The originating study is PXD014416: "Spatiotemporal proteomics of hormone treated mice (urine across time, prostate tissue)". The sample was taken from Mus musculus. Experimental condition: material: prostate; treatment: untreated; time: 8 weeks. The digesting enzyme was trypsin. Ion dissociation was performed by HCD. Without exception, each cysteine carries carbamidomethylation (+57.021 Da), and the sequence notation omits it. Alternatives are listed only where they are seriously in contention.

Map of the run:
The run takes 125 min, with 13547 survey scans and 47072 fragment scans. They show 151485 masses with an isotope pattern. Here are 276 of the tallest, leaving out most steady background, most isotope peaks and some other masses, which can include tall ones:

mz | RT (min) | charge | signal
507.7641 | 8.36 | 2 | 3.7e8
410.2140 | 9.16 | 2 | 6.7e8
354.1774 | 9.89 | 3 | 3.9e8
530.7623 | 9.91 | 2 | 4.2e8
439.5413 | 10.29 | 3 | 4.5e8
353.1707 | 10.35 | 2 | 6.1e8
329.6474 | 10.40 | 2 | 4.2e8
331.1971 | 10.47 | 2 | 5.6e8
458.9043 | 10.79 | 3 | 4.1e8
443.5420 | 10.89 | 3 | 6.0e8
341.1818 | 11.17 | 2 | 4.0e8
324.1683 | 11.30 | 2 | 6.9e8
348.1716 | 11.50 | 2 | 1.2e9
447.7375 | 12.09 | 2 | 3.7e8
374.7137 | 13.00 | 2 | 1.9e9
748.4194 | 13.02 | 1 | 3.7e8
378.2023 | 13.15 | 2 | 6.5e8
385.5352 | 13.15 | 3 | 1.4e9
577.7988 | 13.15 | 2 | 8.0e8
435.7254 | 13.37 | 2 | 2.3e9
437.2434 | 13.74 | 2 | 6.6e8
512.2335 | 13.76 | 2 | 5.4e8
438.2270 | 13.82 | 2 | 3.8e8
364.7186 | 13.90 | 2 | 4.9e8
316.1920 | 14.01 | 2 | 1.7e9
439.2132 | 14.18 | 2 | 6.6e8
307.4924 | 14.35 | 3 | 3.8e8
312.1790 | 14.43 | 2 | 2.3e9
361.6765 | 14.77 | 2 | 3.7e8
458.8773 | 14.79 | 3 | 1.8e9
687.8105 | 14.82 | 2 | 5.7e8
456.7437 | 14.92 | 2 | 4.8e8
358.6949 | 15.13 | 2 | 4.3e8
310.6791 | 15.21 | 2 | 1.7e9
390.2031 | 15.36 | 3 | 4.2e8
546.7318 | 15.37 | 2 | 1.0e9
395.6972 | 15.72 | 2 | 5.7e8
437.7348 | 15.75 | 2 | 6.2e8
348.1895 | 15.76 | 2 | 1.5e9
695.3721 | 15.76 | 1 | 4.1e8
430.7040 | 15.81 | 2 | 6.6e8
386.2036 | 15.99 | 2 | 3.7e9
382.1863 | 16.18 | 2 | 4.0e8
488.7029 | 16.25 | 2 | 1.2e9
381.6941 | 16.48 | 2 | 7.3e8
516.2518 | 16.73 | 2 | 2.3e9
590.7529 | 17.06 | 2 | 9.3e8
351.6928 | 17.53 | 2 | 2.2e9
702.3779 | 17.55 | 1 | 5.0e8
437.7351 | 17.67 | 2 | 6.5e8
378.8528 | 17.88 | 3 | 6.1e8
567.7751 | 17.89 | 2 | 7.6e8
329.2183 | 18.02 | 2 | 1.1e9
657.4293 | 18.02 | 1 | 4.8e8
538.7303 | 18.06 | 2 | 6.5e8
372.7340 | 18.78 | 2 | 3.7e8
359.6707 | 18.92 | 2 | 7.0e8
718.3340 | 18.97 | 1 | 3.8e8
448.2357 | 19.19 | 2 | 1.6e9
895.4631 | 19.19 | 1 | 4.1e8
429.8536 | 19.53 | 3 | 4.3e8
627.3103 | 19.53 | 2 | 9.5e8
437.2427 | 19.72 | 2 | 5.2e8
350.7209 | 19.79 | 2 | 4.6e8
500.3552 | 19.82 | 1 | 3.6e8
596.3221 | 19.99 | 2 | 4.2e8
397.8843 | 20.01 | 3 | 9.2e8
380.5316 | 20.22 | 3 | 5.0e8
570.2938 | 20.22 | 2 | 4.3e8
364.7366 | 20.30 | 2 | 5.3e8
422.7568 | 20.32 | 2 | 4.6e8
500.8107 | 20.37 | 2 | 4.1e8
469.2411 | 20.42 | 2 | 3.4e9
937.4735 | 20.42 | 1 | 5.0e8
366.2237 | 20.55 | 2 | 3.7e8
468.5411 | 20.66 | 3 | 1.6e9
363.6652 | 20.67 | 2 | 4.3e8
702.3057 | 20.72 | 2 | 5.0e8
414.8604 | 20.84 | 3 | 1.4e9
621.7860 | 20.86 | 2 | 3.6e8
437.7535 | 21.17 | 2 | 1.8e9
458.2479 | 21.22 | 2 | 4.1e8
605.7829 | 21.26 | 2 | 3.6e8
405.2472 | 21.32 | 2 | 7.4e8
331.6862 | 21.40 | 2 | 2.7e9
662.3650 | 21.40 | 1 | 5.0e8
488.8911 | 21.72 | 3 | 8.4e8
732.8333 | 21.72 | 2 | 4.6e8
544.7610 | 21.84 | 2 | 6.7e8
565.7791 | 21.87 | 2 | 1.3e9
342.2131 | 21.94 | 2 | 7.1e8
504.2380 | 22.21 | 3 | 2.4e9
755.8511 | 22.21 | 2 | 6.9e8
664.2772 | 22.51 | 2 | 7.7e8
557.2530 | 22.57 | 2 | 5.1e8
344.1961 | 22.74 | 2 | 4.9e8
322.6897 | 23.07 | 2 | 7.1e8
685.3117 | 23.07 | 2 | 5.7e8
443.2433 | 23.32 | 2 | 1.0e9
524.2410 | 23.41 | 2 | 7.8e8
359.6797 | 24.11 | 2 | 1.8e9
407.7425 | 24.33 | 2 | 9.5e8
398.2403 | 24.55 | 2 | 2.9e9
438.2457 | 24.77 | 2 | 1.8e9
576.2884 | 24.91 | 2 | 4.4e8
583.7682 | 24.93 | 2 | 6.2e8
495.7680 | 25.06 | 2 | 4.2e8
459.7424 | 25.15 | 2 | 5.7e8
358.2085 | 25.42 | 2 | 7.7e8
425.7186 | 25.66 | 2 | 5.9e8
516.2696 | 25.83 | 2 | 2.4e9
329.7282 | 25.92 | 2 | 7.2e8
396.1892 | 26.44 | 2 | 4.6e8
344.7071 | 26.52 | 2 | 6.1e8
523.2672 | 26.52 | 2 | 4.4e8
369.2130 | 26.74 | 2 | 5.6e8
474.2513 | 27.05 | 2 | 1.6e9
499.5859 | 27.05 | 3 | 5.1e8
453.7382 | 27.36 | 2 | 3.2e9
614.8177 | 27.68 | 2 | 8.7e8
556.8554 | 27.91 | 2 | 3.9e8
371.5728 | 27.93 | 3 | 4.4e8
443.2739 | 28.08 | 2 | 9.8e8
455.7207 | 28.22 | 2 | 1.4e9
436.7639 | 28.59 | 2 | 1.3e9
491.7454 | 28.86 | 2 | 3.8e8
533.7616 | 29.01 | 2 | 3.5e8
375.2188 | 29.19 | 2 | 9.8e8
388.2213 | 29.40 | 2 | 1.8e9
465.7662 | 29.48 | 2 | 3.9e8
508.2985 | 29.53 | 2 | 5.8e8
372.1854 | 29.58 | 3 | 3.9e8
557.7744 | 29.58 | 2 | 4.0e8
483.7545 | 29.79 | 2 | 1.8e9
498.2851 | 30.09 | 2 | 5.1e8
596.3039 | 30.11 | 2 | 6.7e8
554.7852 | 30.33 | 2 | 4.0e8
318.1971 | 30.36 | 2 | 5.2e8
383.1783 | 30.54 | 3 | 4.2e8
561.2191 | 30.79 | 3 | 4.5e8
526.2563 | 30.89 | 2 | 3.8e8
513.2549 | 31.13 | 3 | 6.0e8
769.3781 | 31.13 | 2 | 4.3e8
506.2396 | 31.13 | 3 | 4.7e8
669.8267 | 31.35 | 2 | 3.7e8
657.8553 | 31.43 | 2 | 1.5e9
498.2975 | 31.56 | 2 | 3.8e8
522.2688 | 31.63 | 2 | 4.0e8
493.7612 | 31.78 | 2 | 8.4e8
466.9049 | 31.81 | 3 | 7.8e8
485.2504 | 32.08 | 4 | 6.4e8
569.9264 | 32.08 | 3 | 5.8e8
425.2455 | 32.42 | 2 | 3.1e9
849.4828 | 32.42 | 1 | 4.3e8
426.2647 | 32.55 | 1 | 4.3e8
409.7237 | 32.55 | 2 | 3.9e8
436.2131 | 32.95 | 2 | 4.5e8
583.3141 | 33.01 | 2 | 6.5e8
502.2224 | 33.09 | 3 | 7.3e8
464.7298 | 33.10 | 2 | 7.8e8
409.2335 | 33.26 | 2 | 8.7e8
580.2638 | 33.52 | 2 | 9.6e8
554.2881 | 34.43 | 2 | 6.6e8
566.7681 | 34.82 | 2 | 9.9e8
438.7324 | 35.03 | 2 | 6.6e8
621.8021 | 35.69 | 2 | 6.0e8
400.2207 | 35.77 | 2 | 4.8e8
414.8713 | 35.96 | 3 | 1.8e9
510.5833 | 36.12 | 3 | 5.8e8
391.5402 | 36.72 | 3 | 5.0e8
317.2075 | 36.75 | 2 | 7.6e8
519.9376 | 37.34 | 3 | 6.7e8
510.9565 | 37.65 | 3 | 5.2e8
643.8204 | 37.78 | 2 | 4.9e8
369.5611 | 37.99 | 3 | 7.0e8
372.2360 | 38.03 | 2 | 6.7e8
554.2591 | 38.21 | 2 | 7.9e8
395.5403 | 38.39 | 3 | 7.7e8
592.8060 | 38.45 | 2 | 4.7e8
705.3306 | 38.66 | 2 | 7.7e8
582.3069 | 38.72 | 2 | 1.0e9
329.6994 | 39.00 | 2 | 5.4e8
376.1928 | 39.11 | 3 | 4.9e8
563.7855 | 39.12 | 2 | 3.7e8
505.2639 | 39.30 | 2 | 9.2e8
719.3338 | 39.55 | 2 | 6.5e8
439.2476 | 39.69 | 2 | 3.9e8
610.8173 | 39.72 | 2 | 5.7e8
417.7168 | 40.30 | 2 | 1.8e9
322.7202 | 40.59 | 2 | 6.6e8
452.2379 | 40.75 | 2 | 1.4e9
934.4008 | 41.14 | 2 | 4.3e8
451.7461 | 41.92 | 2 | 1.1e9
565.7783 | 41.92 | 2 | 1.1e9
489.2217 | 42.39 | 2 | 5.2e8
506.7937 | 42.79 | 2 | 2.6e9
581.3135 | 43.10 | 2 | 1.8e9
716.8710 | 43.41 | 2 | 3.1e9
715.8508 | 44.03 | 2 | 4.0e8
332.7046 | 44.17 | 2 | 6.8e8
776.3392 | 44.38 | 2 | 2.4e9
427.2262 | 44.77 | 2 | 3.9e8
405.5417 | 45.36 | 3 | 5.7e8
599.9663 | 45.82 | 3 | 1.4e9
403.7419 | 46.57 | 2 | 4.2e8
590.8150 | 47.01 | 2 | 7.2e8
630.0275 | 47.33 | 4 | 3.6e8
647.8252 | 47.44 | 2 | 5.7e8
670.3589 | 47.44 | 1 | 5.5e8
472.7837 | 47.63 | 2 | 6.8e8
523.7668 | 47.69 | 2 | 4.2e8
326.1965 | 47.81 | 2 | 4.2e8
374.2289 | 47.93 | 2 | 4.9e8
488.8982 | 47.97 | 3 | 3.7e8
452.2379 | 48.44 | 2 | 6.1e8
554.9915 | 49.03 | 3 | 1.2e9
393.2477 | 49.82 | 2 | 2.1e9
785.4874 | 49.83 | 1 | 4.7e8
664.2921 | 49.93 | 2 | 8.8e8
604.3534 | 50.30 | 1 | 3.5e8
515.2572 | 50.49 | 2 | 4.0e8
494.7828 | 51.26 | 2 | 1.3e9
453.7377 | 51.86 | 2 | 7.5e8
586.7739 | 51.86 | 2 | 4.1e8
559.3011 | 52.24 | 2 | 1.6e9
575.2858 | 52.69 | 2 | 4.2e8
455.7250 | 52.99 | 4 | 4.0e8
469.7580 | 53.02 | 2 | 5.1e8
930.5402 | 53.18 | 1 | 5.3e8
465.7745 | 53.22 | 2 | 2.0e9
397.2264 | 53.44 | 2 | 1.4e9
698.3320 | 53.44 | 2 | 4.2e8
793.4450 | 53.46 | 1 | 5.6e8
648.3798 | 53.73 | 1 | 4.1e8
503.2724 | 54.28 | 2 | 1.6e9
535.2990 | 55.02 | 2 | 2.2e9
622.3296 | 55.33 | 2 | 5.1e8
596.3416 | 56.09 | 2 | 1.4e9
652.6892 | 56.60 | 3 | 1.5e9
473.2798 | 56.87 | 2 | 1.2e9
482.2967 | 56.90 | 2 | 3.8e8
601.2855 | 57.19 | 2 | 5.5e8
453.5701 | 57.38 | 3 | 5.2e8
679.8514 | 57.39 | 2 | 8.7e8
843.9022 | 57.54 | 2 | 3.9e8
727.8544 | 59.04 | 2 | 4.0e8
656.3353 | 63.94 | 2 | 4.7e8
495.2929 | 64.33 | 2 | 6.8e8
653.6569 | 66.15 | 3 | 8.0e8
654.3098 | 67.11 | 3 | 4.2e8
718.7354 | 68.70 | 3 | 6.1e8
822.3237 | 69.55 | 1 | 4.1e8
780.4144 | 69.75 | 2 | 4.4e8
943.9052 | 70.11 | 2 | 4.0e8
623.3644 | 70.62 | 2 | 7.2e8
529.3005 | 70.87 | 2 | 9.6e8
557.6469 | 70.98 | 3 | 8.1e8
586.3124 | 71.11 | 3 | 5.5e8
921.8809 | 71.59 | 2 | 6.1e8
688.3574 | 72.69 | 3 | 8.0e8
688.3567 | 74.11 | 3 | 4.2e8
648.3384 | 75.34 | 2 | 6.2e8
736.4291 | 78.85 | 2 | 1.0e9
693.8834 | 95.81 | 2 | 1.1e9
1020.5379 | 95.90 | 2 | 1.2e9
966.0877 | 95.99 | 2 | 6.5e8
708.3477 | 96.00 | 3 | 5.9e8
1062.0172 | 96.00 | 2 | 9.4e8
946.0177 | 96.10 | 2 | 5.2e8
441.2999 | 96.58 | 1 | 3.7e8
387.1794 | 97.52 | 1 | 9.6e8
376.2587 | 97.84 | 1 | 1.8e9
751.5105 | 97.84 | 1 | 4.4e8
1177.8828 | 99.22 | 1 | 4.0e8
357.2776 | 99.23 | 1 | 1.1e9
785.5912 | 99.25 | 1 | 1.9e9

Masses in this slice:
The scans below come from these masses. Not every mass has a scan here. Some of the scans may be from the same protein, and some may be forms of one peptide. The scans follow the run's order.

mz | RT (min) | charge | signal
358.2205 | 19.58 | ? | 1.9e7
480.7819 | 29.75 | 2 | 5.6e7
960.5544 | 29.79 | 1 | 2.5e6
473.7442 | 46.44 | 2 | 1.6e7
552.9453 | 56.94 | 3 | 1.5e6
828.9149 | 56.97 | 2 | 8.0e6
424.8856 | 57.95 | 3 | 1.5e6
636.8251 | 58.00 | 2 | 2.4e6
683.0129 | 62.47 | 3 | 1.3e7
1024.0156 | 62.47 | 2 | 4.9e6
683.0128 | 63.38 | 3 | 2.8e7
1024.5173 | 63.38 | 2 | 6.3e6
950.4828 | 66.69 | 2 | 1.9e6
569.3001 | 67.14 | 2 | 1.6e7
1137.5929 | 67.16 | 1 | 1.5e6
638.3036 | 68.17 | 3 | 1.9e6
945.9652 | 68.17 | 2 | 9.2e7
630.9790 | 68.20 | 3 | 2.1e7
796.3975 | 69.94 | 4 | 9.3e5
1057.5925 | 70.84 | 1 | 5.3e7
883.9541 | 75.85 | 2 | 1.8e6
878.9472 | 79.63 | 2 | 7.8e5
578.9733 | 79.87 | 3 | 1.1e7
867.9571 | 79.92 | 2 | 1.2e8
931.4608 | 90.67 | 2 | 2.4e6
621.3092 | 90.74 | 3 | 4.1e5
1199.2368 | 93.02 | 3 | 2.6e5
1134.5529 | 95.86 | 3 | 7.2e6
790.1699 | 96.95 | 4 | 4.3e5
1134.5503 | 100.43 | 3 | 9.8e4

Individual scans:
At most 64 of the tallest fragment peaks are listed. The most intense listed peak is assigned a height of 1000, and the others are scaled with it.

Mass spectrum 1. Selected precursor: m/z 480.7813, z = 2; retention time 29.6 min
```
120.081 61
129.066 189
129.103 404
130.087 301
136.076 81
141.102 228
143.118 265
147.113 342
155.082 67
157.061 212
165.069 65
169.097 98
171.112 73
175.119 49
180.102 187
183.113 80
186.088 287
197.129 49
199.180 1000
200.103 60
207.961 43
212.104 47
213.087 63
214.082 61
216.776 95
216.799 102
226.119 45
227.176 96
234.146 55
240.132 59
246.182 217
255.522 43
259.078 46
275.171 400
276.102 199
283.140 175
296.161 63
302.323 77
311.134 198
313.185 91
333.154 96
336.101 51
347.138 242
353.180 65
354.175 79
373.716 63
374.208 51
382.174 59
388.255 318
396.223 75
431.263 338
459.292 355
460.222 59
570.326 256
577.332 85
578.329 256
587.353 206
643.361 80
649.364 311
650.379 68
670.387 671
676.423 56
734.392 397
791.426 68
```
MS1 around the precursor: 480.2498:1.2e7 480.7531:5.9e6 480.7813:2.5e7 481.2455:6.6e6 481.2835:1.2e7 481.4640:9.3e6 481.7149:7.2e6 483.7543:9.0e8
Labelled peaks:
mz,ion
147.113,y(1) +K
275.171,y(3) +GA
388.255,y(4) +L
459.292,y(5) +A
587.353,y(6) +Q
734.392,y(7) +M[Oxidation]
227.176,b(2) +LI
374.208,b(3) +M[Oxidation]
129.103,y(1)-H2O
130.087,y(1)-NH3
570.326,y(6)-NH3
670.387,y(7)-CH4SO
199.180,a(2)
313.185,int. QAL
347.138,int. M[Oxidation]QA
460.222,int. IM[Oxidation]QA
ID: LIM[Oxidation]QALGAK
Assignment confidence: 99%
From: Renin-1 (Ren1, P06281) (or a close relative)

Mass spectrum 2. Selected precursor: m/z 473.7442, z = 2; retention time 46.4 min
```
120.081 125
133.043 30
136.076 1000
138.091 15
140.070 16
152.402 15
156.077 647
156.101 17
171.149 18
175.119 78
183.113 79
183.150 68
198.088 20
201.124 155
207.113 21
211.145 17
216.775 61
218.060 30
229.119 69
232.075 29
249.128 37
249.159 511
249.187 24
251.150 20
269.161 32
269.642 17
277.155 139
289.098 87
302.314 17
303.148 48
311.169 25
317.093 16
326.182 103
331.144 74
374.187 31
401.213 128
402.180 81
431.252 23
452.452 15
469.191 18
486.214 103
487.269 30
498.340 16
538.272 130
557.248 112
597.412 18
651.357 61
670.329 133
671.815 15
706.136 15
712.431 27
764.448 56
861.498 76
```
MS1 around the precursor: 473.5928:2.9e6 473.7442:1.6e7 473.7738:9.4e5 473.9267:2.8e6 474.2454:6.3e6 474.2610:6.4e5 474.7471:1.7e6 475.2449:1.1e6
Labelled peaks:
mz,ion
156.077,y(1) +H
269.161,y(2) +I
326.182,y(3) +G
486.214,y(4) +C
557.248,y(5) +A
670.329,y(6) +L
277.155,b(2) +LY
251.150,y(2)-H2O
249.159,a(2)
218.060,int. CG
232.075,int. AC
289.098,int. ACG
331.144,int. CGI
402.180,int. LACG
133.043,imm(C(cam))
136.076,imm(Y)
ID: LYLACGIH
Assignment confidence: 99%
From: Renin-1 (Ren1, P06281) (or a close relative)

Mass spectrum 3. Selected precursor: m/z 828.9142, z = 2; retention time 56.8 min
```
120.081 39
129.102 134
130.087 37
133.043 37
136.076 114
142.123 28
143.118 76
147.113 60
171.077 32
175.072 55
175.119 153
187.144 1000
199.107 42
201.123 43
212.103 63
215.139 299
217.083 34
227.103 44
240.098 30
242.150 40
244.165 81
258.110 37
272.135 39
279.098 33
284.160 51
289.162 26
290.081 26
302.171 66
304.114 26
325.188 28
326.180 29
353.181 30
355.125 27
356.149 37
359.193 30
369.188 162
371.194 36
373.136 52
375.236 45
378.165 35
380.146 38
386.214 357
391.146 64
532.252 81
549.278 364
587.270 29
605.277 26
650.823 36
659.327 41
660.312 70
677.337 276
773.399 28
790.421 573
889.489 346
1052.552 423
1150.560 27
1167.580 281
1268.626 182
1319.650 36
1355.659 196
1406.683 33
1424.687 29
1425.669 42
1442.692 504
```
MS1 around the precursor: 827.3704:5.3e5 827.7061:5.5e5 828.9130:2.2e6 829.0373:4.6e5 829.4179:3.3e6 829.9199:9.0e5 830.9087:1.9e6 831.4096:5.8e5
Labelled peaks:
mz,ion
175.119,y(1) +R
289.162,y(2) +N
386.214,y(3) +P
549.278,y(4) +Y
677.337,y(5) +Q
790.421,y(6) +L
889.489,y(7) +V
1052.552,y(8) +Y
1167.580,y(9) +D
1268.626,y(10) +T
1355.659,y(11) +S
1442.692,y(12) +S
215.139,b(2) +TL
302.171,b(3) +S
605.277,b(6) +STD
272.135,y(2)-NH3
369.188,y(3)-NH3
532.252,y(4)-NH3
660.312,y(5)-NH3
773.399,y(6)-NH3
1150.560,y(9)-NH3
1424.687,y(12)-H2O
1425.669,y(12)-NH3
284.160,b(3)-H2O
371.194,b(4)-H2O
587.270,b(6)-H2O
187.144,a(2)
175.072,int. SS
201.123,int. LS
212.103,int. PN
217.083,int. TD
242.150,int. LQ
279.098,int. DY
304.114,int. STD
378.165,int. DYV
380.146,int. TDY
391.146,int. SSTD
136.076,imm(Y)
ID: TLSSTDYVLQYPNR
Assignment confidence: 99%
From: Renin-1 (Ren1, P06281) (or a close relative)

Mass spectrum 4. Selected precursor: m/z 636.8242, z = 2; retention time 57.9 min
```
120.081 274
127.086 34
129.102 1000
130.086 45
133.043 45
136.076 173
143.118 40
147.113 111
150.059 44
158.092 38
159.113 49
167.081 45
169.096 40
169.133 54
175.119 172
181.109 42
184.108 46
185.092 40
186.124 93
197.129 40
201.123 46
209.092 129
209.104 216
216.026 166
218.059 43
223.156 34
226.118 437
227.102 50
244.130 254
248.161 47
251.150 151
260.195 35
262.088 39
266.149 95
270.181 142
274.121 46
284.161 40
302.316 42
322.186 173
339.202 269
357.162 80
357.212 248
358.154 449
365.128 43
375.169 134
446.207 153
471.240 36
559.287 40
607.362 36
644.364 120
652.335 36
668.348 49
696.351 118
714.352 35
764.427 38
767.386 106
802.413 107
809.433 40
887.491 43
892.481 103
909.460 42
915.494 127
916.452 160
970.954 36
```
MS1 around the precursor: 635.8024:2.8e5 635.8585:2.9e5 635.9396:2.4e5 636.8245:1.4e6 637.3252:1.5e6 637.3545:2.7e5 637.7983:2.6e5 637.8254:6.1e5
Labelled peaks:
mz,ion
150.059,y(1) +M
358.154,y(3) +HA
471.240,y(4) +L
916.452,y(8)
244.130,b(2) +DK
357.212,b(3) +L
802.413,b(7)
915.494,b(8) +L
226.118,b(2)-H2O
227.102,b(2)-NH3
339.202,b(3)-H2O
714.352,b(6)-NH3
322.186,int. ALH
357.162,int. LCT-H2O
375.169,int. LCT
446.207,int. CTLA
133.043,imm(C(cam))
ID: DKLCTLALHAM
Assignment confidence: 98%
From: Renin-1 (Ren1, P06281)

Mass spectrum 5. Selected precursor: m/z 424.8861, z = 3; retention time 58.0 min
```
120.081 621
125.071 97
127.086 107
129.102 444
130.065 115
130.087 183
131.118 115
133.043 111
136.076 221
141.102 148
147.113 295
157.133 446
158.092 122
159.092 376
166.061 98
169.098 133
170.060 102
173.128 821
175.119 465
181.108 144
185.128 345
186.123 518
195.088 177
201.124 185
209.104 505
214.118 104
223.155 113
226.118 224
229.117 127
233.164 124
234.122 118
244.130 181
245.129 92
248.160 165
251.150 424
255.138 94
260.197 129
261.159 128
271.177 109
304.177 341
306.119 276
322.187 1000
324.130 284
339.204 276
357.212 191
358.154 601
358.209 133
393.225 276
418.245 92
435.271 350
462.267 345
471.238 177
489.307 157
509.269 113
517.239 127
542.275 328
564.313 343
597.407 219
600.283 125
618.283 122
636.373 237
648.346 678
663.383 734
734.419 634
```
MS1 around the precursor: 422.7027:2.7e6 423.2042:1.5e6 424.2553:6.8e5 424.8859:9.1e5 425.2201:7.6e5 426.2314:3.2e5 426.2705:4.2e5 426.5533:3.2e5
The same neutral mass as scan 4, in a different charge state and at about the same time. The peaks in common include scan 4's b(2), b(3), y(3) and y(4).
Labelled peaks:
mz,ion
358.154,y(3) +HAM
471.238,y(4) +L
542.275,y(5) +A
244.130,b(2) +DK
357.212,b(3) +L
517.239,b(4) +C
226.118,b(2)-H2O
339.204,b(3)-H2O
600.283,b(5)-H2O
133.043,imm(C(cam))
ID: DKLCTLALHAM
Assignment confidence: 90%
From: Renin-1 (Ren1, P06281)

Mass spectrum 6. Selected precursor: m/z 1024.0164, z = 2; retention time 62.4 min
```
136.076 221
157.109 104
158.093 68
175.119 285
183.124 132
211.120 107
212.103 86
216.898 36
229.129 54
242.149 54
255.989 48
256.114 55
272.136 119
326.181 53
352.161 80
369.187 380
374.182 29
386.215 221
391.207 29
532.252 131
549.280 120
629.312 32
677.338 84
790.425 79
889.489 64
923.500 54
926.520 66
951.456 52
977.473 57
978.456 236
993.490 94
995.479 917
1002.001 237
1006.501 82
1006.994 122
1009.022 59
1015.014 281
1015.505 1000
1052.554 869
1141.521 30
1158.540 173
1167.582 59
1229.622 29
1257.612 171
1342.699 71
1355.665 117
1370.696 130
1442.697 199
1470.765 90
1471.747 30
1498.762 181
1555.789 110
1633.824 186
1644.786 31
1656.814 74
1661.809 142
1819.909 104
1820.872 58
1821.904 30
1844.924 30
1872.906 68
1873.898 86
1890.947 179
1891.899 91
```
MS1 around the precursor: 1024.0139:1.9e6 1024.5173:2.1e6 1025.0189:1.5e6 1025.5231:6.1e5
Against scan 3, this peptide measures about 390.20 Da heavier. Recurring here: scan 3's y(4), y(5), y(6), y(7), y(8), y(9), y(11) and y(12). Shifted by that mass: scan 3's b(6) to 995.479 (b(9) here).
Labelled peaks:
mz,ion
175.119,y(1) +R
386.215,y(3) +PN
549.280,y(4) +Y
677.338,y(5) +Q
790.425,y(6) +L
889.489,y(7) +V
1052.554,y(8) +Y
1167.582,y(9) +D
1355.665,y(11) +ST
1442.697,y(12) +S
1555.789,y(13) +L
1656.814,y(14) +T
1819.909,y(15) +Y
1890.947,y(16) +A
391.207,b(3) +RAY
995.479,b(9)
1158.540,b(10) +Y
1257.612,b(11) +V
629.312,b(11)++
1370.696,b(12) +L
1498.762,b(13) +Q
1661.809,b(14) +Y
1872.906,b(16) +PN
157.109,y(1)-H2O
158.093,y(1)-NH3
272.136,y(2)-NH3
369.187,y(3)-NH3
532.252,y(4)-NH3
1873.898,y(16)-NH3
211.120,b(2)-NH3
374.182,b(3)-NH3
977.473,b(9)-H2O
978.456,b(9)-NH3
1141.521,b(10)-NH3
1644.786,b(14)-NH3
1229.622,a(11)
1342.699,a(12)
1470.765,a(13)
1633.824,a(14)
1844.924,a(16)
1015.014,precursor-H2O++
1015.505,precursor-NH3++
212.103,int. PN
242.149,int. LQ
136.076,imm(Y)
ID: RAYTLSSTDYVLQYPNR
Assignment confidence: 99%
From: Renin-1 (Ren1, P06281) (or a close relative)

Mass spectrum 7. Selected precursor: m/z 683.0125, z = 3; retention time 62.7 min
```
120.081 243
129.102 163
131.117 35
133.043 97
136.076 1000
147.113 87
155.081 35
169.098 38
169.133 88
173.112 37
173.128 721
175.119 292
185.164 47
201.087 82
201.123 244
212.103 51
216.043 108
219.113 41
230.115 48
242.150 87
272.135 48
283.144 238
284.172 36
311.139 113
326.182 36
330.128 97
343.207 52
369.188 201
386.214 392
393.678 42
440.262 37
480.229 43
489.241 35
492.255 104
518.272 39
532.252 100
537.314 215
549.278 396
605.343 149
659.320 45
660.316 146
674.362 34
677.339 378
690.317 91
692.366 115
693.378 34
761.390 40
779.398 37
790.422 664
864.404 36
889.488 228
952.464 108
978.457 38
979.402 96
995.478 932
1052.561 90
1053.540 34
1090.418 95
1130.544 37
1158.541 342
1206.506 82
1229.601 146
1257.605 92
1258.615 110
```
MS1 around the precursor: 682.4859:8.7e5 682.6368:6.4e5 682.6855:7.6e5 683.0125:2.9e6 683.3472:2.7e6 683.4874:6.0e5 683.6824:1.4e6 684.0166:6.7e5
Same neutral mass as scan 6, in a different charge state and at about the same time. Shared peaks include scan 6's b(11), y(1), y(3), y(4), y(5), y(6), y(7) and y(8).
Labelled peaks:
mz,ion
175.119,y(1) +R
386.214,y(3) +PN
549.278,y(4) +Y
677.339,y(5) +Q
790.422,y(6) +L
889.488,y(7) +V
1052.561,y(8) +Y
492.255,b(4)
605.343,b(5) +L
692.366,b(6) +S
779.398,b(7) +S
995.478,b(9) +TD
1158.541,b(10) +Y
1257.605,b(11) +V
272.135,y(2)-NH3
369.188,y(3)-NH3
532.252,y(4)-NH3
660.316,y(5)-NH3
518.272,y(8)-NH3++
674.362,b(6)-H2O
761.390,b(7)-H2O
978.457,b(9)-NH3
489.241,b(9)-H2O++
1130.544,a(10)
173.128,int. LS-CO
201.123,int. LS
212.103,int. PN
242.150,int. LQ
136.076,imm(Y)
1258.615,b(11) isotope
ID: RAYTLSSTDYVLQYPNR
Assignment confidence: 99%
From: Renin-1 (Ren1, P06281) (or a close relative)

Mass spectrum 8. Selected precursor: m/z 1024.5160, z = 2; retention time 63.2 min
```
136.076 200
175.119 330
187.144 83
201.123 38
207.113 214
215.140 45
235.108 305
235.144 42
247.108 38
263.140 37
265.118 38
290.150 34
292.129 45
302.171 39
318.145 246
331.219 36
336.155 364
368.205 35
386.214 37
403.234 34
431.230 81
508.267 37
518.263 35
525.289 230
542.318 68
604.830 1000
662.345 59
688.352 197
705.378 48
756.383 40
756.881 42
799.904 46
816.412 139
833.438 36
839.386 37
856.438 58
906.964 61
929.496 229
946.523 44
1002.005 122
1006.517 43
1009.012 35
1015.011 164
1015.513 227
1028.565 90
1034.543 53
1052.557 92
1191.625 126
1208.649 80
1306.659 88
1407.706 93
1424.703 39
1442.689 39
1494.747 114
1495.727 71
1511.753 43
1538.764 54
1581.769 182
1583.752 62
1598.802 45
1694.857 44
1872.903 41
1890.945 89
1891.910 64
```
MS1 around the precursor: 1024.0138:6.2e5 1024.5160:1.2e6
Labelled peaks:
mz,ion
175.119,y(1) +R
331.219,y(2) +R
542.318,y(4) +PN
705.378,y(5) +Y
833.438,y(6) +Q
946.523,y(7) +L
1208.649,y(9) +YV
604.830,y(9)++
662.345,y(10)++ +D
1511.753,y(12) +ST
756.383,y(12)++
1598.802,y(13) +S
799.904,y(13)++
856.438,y(14)++ +L
906.964,y(15)++ +T
235.108,b(2) +AY
336.155,b(3) +T
839.386,b(8)
1872.903,b(16)
525.289,y(4)-NH3
688.352,y(5)-NH3
816.412,y(6)-NH3
929.496,y(7)-NH3
1028.565,y(8)-NH3
1191.625,y(9)-NH3
1306.659,y(10)-NH3
1407.706,y(11)-NH3
1494.747,y(12)-NH3
1581.769,y(13)-NH3
1694.857,y(14)-NH3
318.145,b(3)-H2O
431.230,b(4)-H2O
518.263,b(5)-H2O
207.113,a(2)
1015.011,precursor-H2O++
1015.513,precursor-NH3++
187.144,int. TL-CO
201.123,int. LS
215.140,int. TL
235.144,int. YV-CO
247.108,int. YT-H2O
263.140,int. YV
265.118,int. YT
292.129,int. QY
302.171,int. TLS
368.205,int. PNR
136.076,imm(Y)
756.881,y(12)++ isotope
ID: AYTLSSTDYVLQYPNRR as its M+1 isotope
Assignment confidence: 99%
From: Renin-1 (Ren1, P06281) (or a close relative)

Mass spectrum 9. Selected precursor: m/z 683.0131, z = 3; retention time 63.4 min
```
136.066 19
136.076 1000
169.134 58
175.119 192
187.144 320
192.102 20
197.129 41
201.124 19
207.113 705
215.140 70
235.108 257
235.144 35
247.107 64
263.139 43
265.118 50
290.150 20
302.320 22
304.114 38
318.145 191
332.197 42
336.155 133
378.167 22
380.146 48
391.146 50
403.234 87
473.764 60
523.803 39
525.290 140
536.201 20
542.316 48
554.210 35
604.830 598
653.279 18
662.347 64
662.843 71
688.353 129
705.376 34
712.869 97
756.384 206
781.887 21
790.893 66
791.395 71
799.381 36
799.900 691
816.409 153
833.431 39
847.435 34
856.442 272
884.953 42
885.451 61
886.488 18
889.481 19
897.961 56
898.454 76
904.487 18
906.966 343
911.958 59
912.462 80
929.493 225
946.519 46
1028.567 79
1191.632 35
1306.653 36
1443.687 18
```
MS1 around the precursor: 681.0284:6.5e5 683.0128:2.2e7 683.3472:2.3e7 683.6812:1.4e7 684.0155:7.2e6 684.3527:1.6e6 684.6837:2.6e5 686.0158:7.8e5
Labelled peaks:
mz,ion
175.119,y(1) +R
542.316,y(4) +PNR
705.376,y(5) +Y
833.431,y(6) +Q
946.519,y(7) +L
473.764,y(7)++
604.830,y(9)++ +YV
662.347,y(10)++ +D
712.869,y(11)++ +T
756.384,y(12)++ +S
799.900,y(13)++ +S
856.442,y(14)++ +L
906.966,y(15)++ +T
235.108,b(2) +AY
336.155,b(3) +T
525.290,y(4)-NH3
688.353,y(5)-NH3
816.409,y(6)-NH3
929.493,y(7)-NH3
1028.567,y(8)-NH3
1191.632,y(9)-NH3
1306.653,y(10)-NH3
790.893,y(13)-H2O++
847.435,y(14)-H2O++
897.961,y(15)-H2O++
898.454,y(15)-NH3++
318.145,b(3)-H2O
207.113,a(2)
187.144,int. TL-CO
197.129,int. TL-H2O
201.124,int. LS
215.140,int. TL
235.144,int. YV-CO
247.107,int. YT-H2O
263.139,int. YV
265.118,int. YT
304.114,int. STD
378.167,int. DYV
380.146,int. TDY
391.146,int. SSTD
136.076,imm(Y)
662.843,y(10)++ isotope
791.395,y(13)-H2O++ isotope
ID: AYTLSSTDYVLQYPNRR
Assignment confidence: 99%
From: Renin-1 (Ren1, P06281) (or a close relative)

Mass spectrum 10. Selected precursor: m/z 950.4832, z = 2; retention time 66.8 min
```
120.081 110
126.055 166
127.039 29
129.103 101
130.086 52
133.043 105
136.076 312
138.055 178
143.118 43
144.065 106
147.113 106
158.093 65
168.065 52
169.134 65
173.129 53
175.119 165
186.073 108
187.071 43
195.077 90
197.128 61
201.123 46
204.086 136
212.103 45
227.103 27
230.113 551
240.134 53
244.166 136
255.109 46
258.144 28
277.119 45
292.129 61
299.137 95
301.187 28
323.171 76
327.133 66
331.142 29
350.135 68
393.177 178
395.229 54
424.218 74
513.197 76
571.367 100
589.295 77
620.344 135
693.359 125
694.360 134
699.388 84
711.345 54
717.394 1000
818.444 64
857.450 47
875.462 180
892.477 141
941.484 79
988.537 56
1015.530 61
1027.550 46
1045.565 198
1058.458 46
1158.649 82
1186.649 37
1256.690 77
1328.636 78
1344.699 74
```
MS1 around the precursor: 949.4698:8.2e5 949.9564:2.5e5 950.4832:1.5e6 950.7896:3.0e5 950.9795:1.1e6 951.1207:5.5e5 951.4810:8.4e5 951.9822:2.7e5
Labelled peaks:
mz,ion
147.113,y(1) +K
395.229,y(3) +TF
620.344,y(5) +PQ
717.394,y(6) +P
818.444,y(7) +T
875.462,y(8) +G
988.537,y(9) +I
1045.565,y(10) +G
1158.649,y(11) +I
230.113,b(2) +TQ
393.177,b(3) +Y
129.103,y(1)-H2O
130.086,y(1)-NH3
699.388,y(6)-H2O
857.450,y(8)-H2O
1027.550,y(10)-H2O
212.103,b(2)-H2O
187.071,int. GE
292.129,int. QY
299.137,int. YY-CO
323.171,int. PPQ
327.133,int. YY
350.135,int. YGE
424.218,int. TPPQ
513.197,int. YYGE
120.081,imm(F)
136.076,imm(Y)
ID: TQYYGEIGIGTPPQTFK
Assignment confidence: 99%
From: Renin-1 (Ren1, P06281)

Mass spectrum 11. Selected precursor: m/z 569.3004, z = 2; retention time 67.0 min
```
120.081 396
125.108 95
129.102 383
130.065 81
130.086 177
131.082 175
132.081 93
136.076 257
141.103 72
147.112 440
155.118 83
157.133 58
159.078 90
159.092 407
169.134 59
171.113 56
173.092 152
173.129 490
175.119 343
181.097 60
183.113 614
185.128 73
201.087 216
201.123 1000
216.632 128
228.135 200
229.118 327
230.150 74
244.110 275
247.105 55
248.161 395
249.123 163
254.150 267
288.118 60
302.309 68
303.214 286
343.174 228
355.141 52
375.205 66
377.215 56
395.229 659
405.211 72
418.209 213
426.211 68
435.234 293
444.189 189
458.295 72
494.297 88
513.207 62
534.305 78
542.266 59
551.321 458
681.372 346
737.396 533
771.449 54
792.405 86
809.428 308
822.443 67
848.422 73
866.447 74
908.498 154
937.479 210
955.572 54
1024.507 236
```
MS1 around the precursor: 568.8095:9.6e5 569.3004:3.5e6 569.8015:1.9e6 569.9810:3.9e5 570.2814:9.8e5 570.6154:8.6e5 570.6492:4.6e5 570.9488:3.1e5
Labelled peaks:
mz,ion
147.112,y(1) +K
248.161,y(2) +T
395.229,y(3) +F
494.297,y(4) +V
551.321,y(5) +G
737.396,y(6) +W
866.447,y(7) +E
937.479,y(8) +A
1024.507,y(9) +S
201.123,b(2) +LS
129.102,y(1)-H2O
130.086,y(1)-NH3
230.150,y(2)-H2O
377.215,y(3)-H2O
848.422,y(7)-H2O
183.113,b(2)-H2O
254.150,b(3)-H2O
173.129,a(2)
131.082,int. SA-CO
159.078,int. SA
173.092,int. AE-CO
201.087,int. AE
244.110,int. WG
249.123,int. FT
288.118,int. SAE
343.174,int. WGV
405.211,int. GVFT
444.189,int. AEWG
120.081,imm(F)
159.092,imm(W)
ID: LSAEWGVFTK
Assignment confidence: 99%
From: Renin-1 (Ren1, P06281)

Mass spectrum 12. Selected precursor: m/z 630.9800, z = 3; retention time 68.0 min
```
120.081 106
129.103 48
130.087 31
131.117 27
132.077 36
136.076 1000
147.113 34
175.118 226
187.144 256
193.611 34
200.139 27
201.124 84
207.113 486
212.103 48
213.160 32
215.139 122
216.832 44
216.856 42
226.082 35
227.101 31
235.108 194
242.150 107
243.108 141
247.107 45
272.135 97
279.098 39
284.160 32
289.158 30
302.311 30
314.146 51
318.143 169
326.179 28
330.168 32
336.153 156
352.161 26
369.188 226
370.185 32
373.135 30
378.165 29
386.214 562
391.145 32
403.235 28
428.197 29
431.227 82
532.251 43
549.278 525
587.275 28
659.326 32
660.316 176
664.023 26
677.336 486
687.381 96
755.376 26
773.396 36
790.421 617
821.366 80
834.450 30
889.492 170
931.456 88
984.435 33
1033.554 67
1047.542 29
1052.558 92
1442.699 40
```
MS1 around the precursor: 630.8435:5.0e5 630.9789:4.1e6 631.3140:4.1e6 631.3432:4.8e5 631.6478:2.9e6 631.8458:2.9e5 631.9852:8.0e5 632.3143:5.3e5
Against scan 7, this peptide measures about 156.10 Da lighter. Shared peaks include scan 7's y(1), y(3), y(4), y(5), y(6), y(7) and y(8). Shifted by that mass: scan 7's b(4) to 336.153 (b(3) here).
Labelled peaks:
mz,ion
175.118,y(1) +R
289.158,y(2) +N
386.214,y(3) +P
193.611,y(3)++
549.278,y(4) +Y
677.336,y(5) +Q
790.421,y(6) +L
889.492,y(7) +V
1052.558,y(8) +Y
1442.699,y(12)
235.108,b(2) +AY
336.153,b(3) +T
272.135,y(2)-NH3
369.188,y(3)-NH3
532.251,y(4)-NH3
660.316,y(5)-NH3
773.396,y(6)-NH3
318.143,b(3)-H2O
431.227,b(4)-H2O
821.366,b(8)-H2O
984.435,b(9)-H2O
207.113,a(2)
187.144,int. TL-CO
201.124,int. LS
212.103,int. PN
213.160,int. VL
215.139,int. TL
242.150,int. LQ
279.098,int. DY
378.165,int. DYV
391.145,int. SSTD
136.076,imm(Y)
ID: AYTLSSTDYVLQYPNR
Assignment confidence: 99%
From: Renin-1 (Ren1, P06281) (or a close relative)

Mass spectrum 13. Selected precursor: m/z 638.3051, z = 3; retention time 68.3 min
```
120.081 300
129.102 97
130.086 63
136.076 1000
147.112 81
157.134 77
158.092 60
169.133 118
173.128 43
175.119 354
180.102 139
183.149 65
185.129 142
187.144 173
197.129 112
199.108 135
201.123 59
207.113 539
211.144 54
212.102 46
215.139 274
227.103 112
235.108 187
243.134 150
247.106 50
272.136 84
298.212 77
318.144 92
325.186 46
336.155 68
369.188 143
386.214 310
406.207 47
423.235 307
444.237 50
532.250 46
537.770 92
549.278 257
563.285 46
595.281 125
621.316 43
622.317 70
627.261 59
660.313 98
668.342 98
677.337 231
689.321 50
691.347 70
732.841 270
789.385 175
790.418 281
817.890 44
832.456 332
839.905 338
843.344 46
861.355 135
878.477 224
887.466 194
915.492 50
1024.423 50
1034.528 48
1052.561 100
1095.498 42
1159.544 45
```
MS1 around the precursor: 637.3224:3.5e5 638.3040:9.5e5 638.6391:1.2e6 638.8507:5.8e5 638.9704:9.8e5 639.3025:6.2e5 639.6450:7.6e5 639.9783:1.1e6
Relative to scan 12, the neutral mass is about 21.98 Da heavier. The peaks in common include scan 12's b(2), b(3), y(1), y(3), y(4), y(5), y(6) and y(8).
Labelled peaks:
mz,ion
175.119,y(1) +R
386.214,y(3) +PN
549.278,y(4) +Y
677.337,y(5) +Q
790.418,y(6) +L
1052.561,y(8) +YV
595.281,y(9)++ +D[Cation:Na]
689.321,y(11)++ +ST
732.841,y(12)++ +S
789.385,y(13)++ +L
839.905,y(14)++ +T
235.108,b(2) +AY
336.155,b(3) +T
861.355,b(8)
1024.423,b(9) +Y
158.092,y(1)-NH3
272.136,y(2)-NH3
369.188,y(3)-NH3
532.250,y(4)-NH3
660.313,y(5)-NH3
318.144,b(3)-H2O
843.344,b(8)-H2O
207.113,a(2)
173.128,int. LS-CO
187.144,int. TL-CO
197.129,int. TL-H2O
201.123,int. LS
212.102,int. PN
215.139,int. TL
136.076,imm(Y)
ID: AYTLSSTDYVLQYPNR + a sodium ion in place of a proton (+21.982 Da) (site open)
Assignment confidence: 90%
From: Renin-1 (Ren1, P06281) (or a close relative)

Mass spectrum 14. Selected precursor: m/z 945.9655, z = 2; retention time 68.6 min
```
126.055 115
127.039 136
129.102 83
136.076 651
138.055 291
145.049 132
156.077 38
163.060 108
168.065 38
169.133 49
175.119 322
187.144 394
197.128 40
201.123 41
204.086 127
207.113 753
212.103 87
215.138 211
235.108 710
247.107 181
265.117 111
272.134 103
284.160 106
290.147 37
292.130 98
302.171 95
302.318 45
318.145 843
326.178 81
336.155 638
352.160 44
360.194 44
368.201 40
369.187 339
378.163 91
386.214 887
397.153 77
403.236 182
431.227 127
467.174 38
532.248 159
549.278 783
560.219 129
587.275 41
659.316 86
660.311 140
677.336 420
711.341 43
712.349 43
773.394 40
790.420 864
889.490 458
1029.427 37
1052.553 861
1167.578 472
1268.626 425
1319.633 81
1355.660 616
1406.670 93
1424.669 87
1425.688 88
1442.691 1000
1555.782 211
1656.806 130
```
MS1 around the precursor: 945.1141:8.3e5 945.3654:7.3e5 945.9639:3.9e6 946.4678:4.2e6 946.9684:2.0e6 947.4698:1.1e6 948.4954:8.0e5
The same neutral mass as scan 12, at another charge. Shared peaks include scan 12's y(1), y(3), y(4), y(5), y(6), y(7), y(8) and y(12).
Labelled peaks:
mz,ion
175.119,y(1) +R
386.214,y(3) +PN
549.278,y(4) +Y
677.336,y(5) +Q
790.420,y(6) +L
889.490,y(7) +V
1052.553,y(8) +Y
1167.578,y(9) +D
1268.626,y(10) +T
1355.660,y(11) +S
1442.691,y(12) +S
1555.782,y(13) +L
235.108,b(2) +AY
336.155,b(3) +T
272.134,y(2)-NH3
368.201,y(3)-H2O
369.187,y(3)-NH3
532.248,y(4)-NH3
660.311,y(5)-NH3
773.394,y(6)-NH3
1424.669,y(12)-H2O
318.145,b(3)-H2O
431.227,b(4)-H2O
207.113,a(2)
187.144,int. TL-CO
197.128,int. TL-H2O
201.123,int. LS
212.103,int. PN
215.138,int. TL
247.107,int. YT-H2O
265.117,int. YT
284.160,int. TLS-H2O
292.130,int. QY
302.171,int. TLS
378.163,int. DYV
467.174,int. STDY
136.076,imm(Y)
ID: AYTLSSTDYVLQYPNR
Assignment confidence: 99%
From: Renin-1 (Ren1, P06281) (or a close relative)

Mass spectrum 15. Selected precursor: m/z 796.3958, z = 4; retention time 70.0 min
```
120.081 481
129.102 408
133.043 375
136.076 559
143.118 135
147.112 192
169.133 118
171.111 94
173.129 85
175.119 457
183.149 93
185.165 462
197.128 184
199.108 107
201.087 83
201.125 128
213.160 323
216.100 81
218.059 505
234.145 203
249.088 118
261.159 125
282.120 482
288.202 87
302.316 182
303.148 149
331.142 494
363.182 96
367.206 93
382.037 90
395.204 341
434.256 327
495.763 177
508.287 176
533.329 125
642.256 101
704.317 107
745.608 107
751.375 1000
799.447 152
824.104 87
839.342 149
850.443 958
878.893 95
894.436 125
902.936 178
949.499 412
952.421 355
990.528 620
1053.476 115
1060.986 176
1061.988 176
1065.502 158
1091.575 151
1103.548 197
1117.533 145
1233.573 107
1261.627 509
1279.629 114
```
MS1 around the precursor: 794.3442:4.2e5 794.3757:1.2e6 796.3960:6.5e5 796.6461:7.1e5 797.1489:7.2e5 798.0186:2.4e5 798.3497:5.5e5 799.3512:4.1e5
Labelled peaks:
mz,ion
147.112,y(1) +K
234.145,y(2) +S
434.256,y(4) +SI
533.329,y(5) +V
1279.629,y(11)
902.936,y(15)++
1060.986,y(19)++
1117.533,y(20)++ +L
282.120,b(3) +GSH
395.204,b(4) +L
508.287,b(5) +L
751.375,b(8) +GGE
850.443,b(9) +V
949.499,b(10) +V
129.102,y(1)-H2O
1261.627,y(11)-H2O
894.436,y(15)-NH3++
367.206,a(4)
143.118,int. LG-CO
171.111,int. LG
185.165,int. VL-CO
213.160,int. VL
120.081,imm(F)
136.076,imm(Y)
ID: GSHLLGGEVVLGGSDPQHYQGNFHYVSISK
Assignment confidence: 90%
From: Renin-1 (Ren1, P06281)

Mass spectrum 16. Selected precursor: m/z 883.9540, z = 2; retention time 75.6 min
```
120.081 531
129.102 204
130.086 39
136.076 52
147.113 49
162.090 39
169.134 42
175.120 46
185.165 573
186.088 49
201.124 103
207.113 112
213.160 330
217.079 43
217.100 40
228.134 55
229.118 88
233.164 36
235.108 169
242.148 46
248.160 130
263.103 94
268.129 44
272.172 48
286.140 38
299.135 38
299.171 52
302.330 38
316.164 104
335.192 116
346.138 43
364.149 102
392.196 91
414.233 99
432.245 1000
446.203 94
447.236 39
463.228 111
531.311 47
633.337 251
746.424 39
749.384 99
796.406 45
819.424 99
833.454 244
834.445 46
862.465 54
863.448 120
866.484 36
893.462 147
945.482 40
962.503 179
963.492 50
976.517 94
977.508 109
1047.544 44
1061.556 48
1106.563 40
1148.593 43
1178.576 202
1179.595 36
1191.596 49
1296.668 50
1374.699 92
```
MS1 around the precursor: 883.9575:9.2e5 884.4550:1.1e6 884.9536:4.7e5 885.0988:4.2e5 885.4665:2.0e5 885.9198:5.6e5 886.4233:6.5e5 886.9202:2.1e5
Labelled peaks:
mz,ion
147.113,y(1) +K
248.160,y(2) +T
335.192,y(3) +S
432.245,y(4) +P
531.311,y(5) +V
749.384,y(6) +W[Dioxidation]
862.465,y(7) +L
976.517,y(8) +N
1047.544,y(9) +A
1191.596,y(11) +GS
213.160,b(2) +VI
129.102,y(1)-H2O
130.086,y(1)-NH3
414.233,y(4)-H2O
185.165,a(2)
186.088,int. AN
217.079,int. DT
228.134,int. NL
235.108,int. FD-CO
263.103,int. FD
268.129,int. PST-H2O
286.140,int. PST
299.171,int. ANL
346.138,int. FDT-H2O
364.149,int. FDT
446.203,int. NLW[Dioxidation]
120.081,imm(F)
ID: VIFDTGSANLW[Dioxidation]VPSTK
Assignment confidence: 90%
From: Renin-1 (Ren1, P06281) (or a close relative)

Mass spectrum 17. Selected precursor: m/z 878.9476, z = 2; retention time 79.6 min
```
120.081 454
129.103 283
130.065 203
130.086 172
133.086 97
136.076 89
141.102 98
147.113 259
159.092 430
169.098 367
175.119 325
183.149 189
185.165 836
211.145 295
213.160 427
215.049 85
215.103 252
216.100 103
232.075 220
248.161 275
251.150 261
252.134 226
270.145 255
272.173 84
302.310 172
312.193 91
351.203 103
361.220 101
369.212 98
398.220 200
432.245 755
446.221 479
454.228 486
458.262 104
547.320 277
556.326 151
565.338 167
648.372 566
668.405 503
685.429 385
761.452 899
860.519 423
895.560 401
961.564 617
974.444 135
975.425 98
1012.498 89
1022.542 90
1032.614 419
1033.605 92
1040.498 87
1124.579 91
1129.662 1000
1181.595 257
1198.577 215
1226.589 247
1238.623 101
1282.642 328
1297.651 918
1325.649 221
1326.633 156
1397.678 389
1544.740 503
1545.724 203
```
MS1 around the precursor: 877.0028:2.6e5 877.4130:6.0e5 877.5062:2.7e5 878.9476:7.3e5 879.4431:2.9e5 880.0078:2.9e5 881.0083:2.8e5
Labelled peaks: none
ID: unknown

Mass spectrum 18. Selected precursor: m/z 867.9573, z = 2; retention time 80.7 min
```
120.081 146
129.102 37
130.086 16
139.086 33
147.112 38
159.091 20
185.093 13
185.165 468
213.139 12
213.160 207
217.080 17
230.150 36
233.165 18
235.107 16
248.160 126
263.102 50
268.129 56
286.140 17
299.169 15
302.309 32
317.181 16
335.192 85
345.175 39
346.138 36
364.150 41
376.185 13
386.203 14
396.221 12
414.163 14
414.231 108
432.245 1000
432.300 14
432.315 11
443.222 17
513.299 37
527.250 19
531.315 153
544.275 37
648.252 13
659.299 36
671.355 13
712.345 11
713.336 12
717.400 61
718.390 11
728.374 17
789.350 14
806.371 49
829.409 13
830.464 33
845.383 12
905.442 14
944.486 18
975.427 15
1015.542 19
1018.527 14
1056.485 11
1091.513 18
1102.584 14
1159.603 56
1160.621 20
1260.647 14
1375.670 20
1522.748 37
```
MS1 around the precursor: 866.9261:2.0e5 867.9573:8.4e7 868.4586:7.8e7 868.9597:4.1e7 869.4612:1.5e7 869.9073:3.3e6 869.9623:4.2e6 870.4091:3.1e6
Against scan 16, the neutral mass is about 31.99 Da lighter. Recurring here: that scan's b(2), y(1), y(2), y(3), y(4) and y(5). Moved by the same mass: scan 16's y(6) to 717.400, y(7) to 830.464, y(9) to 1015.542, y(11) to 1159.603.
Labelled peaks:
mz,ion
147.112,y(1) +K
248.160,y(2) +T
335.192,y(3) +S
432.245,y(4) +P
531.315,y(5) +V
717.400,y(6) +W
830.464,y(7) +L
1015.542,y(9) +AN
1102.584,y(10) +S
1159.603,y(11) +G
1260.647,y(12) +T
1375.670,y(13) +D
1522.748,y(14) +F
213.160,b(2) +VI
905.442,b(9)
1018.527,b(10) +L
129.102,y(1)-H2O
130.086,y(1)-NH3
230.150,y(2)-H2O
317.181,y(3)-H2O
414.231,y(4)-H2O
513.299,y(5)-H2O
185.165,a(2)
185.093,int. PS
217.080,int. DT
235.107,int. FD-CO
263.102,int. FD
268.129,int. PST-H2O
286.140,int. PST
299.169,int. ANL
346.138,int. FDT-H2O
364.150,int. FDT
376.185,int. IFD
386.203,int. SANL
120.081,imm(F)
159.091,imm(W)
ID: VIFDTGSANLWVPSTK
Assignment confidence: 99%
From: Renin-1 (Ren1, P06281) (or a close relative)

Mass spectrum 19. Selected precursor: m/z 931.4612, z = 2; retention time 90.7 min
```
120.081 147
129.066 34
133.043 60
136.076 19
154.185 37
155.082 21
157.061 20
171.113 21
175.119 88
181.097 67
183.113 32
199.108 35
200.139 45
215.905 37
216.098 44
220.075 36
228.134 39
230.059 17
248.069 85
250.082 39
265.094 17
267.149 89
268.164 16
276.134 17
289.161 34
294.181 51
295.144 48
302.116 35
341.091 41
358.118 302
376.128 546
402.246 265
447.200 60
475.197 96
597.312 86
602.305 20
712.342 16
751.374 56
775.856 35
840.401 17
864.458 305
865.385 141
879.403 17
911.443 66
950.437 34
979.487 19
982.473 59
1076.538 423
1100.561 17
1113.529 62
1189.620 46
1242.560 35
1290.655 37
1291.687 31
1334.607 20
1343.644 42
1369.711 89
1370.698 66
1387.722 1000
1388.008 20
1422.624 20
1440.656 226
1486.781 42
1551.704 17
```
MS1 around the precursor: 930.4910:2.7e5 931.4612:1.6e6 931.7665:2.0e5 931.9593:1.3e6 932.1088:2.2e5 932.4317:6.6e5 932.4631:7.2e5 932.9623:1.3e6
Labelled peaks:
mz,ion
175.119,y(1) +R
289.161,y(3) +GG
402.246,y(4) +L
751.374,y(7) +SFD
864.458,y(8) +I
979.487,y(9) +D
1076.538,y(10) +P
1189.620,y(11) +L
1387.722,y(13) +PT
1486.781,y(14) +V
248.069,b(2) +CS
376.128,b(3) +Q
475.197,b(4) +V
1369.711,y(13)-H2O
1370.698,y(13)-NH3
230.059,b(2)-H2O
358.118,b(3)-H2O
133.043,a(1)
220.075,a(2)
447.200,a(4)
171.113,int. LG
181.097,int. PT-H2O
199.108,int. PT
200.139,int. QV-CO
216.098,int. SQ
228.134,int. QV
120.081,imm(F)
ID: CSQVPTLPDISFDLGGR
Assignment confidence: 99%
From: Renin-1 (Ren1, P06281)

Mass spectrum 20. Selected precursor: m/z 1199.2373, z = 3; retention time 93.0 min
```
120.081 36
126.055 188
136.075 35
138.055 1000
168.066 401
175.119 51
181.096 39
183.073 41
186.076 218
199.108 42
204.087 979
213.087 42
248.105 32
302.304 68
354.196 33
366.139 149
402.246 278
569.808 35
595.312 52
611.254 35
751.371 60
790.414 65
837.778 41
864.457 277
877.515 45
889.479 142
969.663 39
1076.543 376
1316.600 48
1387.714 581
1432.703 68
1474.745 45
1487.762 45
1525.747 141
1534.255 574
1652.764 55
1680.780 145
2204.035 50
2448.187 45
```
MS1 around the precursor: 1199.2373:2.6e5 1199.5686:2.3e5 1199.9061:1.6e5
Labelled peaks:
mz,ion
175.119,y(1) +R
402.246,y(4) +LGG
751.371,y(7) +SFD
864.457,y(8) +I
1076.543,y(10) +PD
595.312,y(11)++ +L
1387.714,y(13) +PT
790.414,b(6)
889.479,b(7) +V
2448.187,y(22)-H2O
138.055,oxonium HexNAc fragment
168.066,oxonium HexNAc-2H2O
186.076,oxonium HexNAc-H2O
204.087,oxonium HexNAc
366.139,oxonium HexHexNAc
1432.703,Y0++
1534.255,Y1++
181.096,int. PT-H2O
199.108,int. PT
213.087,int. PD
120.081,imm(F)
136.075,imm(Y)
ID: RIEEYVVN[Glycan:HexNAc2Hex2]CSQVPTLPDISFDLGGR as its M+1 isotope
Assignment confidence: 90%
From: Renin-1 (Ren1, P06281)

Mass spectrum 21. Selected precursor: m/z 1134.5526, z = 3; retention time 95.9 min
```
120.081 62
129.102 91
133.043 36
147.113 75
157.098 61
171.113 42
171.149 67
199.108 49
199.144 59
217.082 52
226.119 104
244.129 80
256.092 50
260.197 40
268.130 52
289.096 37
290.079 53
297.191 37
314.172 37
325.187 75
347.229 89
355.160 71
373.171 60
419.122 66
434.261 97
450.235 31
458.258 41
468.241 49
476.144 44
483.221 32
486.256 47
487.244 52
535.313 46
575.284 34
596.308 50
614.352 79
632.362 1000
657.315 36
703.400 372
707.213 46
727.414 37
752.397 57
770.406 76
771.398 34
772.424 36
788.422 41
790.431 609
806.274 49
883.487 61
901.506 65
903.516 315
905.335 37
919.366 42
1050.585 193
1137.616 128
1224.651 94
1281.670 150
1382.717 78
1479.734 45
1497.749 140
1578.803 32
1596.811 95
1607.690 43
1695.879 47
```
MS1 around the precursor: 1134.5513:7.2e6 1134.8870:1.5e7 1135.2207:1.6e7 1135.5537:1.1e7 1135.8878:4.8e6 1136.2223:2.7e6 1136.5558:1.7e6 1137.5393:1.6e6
Labelled peaks:
mz,ion
147.113,y(1) +K
260.197,y(2) +L
347.229,y(3) +S
434.261,y(4) +S
535.313,y(5) +T
632.362,y(6) +P
703.400,y(7) +A
790.431,y(8) +S
903.516,y(9) +I
1050.585,y(10) +F
1137.616,y(11) +S
1224.651,y(12) +S
1281.670,y(13) +G
1382.717,y(14) +T
1497.749,y(15) +D
1596.811,y(16) +V
1695.879,y(17) +V
157.098,b(2) +GV
244.129,b(3) +S
788.422,b(9)
901.506,b(10) +L
614.352,y(6)-H2O
772.424,y(8)-H2O
1479.734,y(15)-H2O
1578.803,y(16)-H2O
226.119,b(3)-H2O
325.187,b(4)-H2O
657.315,b(8)-H2O
770.406,b(9)-H2O
883.487,b(10)-H2O
129.102,a(2)
171.113,int. AV
171.149,int. VV-CO
199.108,int. PT
199.144,int. VV
217.082,int. DT
289.096,int. GCA
290.079,int. CE
314.172,int. VVD
373.171,int. VDTG
419.122,int. CEE
476.144,int. CEEG
486.256,int. PTSSL
120.081,imm(F)
133.043,imm(C(cam))
ID: GVSVGSSTLLCEEGCAVVVDTGSSFISAPTSSLK
Assignment confidence: 99%
From: Renin-1 (Ren1, P06281)

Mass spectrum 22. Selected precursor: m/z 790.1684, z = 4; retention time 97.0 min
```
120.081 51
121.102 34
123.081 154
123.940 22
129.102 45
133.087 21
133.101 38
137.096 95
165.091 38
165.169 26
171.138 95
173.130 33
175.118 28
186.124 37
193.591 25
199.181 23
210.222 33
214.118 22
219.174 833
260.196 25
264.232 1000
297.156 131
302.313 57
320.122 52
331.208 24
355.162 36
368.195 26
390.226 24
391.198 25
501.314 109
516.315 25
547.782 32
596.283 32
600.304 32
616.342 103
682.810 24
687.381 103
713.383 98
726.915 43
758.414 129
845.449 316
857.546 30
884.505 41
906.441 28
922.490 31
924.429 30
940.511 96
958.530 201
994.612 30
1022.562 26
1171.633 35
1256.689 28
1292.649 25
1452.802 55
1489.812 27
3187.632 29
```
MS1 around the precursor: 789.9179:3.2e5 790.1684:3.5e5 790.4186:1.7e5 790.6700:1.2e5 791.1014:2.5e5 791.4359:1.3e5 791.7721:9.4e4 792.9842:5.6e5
Labelled peaks:
mz,ion
260.196,y(2) +LK
857.546,y(8)
994.612,y(9) +H
1256.689,y(11) +FD
1452.802,y(13) +PV
726.915,y(13)++
320.122,b(3) +FDG
924.429,b(9)
129.102,y(1)-H2O
120.081,imm(F)
ID: FDGVLGMGFPAQAVGGVTPVFDHILSQGVLK as its M+1 isotope
Assignment confidence: 60%
From: Renin-1 (Ren1, P06281) (or a close relative), if the peptide is right

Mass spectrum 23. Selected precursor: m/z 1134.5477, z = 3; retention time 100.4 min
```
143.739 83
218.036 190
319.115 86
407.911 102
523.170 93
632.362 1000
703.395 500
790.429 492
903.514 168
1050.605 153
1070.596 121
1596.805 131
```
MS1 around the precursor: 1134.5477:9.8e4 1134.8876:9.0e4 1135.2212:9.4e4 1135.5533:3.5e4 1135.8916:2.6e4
Same precursor as scan 21, but 5 min later. The peaks in common include that scan's y(6), y(7), y(8), y(9) and y(16).
Labelled peaks:
mz,ion
632.362,y(6)
703.395,y(7) +A
790.429,y(8) +S
903.514,y(9) +I
1596.805,y(16)
ID: GVSVGSSTLLCEEGCAVVVDTGSSFISAPTSSLK
Assignment confidence: 60%
From: Renin-1 (Ren1, P06281), if the peptide is right

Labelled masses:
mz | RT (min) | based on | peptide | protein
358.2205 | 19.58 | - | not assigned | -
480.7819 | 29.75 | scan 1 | LIM[Oxidation]QALGAK | Ren1 (or a close relative)
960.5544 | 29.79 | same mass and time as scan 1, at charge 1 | LIM[Oxidation]QALGAK | Ren1 (or a close relative)
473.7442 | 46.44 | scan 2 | LYLACGIH | Ren1 (or a close relative)
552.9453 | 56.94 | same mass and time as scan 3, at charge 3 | TLSSTDYVLQYPNR | Ren1 (or a close relative)
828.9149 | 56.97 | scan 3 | TLSSTDYVLQYPNR | Ren1 (or a close relative)
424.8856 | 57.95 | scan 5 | DKLCTLALHAM | Ren1
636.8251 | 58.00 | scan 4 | DKLCTLALHAM | Ren1
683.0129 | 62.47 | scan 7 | RAYTLSSTDYVLQYPNR | Ren1 (or a close relative)
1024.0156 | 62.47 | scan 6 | RAYTLSSTDYVLQYPNR | Ren1 (or a close relative)
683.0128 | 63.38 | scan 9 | AYTLSSTDYVLQYPNRR | Ren1 (or a close relative)
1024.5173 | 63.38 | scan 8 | AYTLSSTDYVLQYPNRR as its M+1 isotope | Ren1 (or a close relative)
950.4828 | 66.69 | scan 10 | TQYYGEIGIGTPPQTFK | Ren1
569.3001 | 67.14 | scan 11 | LSAEWGVFTK | Ren1
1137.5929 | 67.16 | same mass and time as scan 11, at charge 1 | LSAEWGVFTK | Ren1
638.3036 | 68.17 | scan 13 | AYTLSSTDYVLQYPNR and a sodium ion in place of a proton (+21.982 Da), position not fixed by the fragments | Ren1 (or a close relative)
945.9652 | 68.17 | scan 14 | AYTLSSTDYVLQYPNR | Ren1 (or a close relative)
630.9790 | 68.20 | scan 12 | AYTLSSTDYVLQYPNR | Ren1 (or a close relative)
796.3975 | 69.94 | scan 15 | GSHLLGGEVVLGGSDPQHYQGNFHYVSISK | Ren1
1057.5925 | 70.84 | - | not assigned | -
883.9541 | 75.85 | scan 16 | VIFDTGSANLW[Dioxidation]VPSTK | Ren1 (or a close relative)
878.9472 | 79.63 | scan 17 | not assigned | -
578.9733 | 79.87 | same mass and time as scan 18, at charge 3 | VIFDTGSANLWVPSTK | Ren1 (or a close relative)
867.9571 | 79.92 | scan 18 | VIFDTGSANLWVPSTK | Ren1 (or a close relative)
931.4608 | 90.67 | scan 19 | CSQVPTLPDISFDLGGR | Ren1
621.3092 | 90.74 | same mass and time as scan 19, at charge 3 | CSQVPTLPDISFDLGGR | Ren1
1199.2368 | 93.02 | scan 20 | RIEEYVVN[Glycan:HexNAc2Hex2]CSQVPTLPDISFDLGGR as its M+1 isotope | Ren1
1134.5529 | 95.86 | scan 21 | GVSVGSSTLLCEEGCAVVVDTGSSFISAPTSSLK | Ren1
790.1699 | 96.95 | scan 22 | FDGVLGMGFPAQAVGGVTPVFDHILSQGVLK as its M+1 isotope (uncertain) | Ren1 (or a close relative), if the peptide is right
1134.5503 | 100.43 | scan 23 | GVSVGSSTLLCEEGCAVVVDTGSSFISAPTSSLK (uncertain) | Ren1, if the peptide is right

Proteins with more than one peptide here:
- Scans 1, 2, 3, 4, 5, 6, 7, 8, 9, 10, 11, 12, 13, 14, 15, 16, 18, 19, 20 and 21: 14 peptides of Renin-1 (Ren1, P06281). These scans cover residues 54-63, 82-114, 118-125, 229-258, 268-310 and 313-365 of its 402 residues. 7 of the peptides could also come from a close relative. Scans 22 and 23 may belong here too.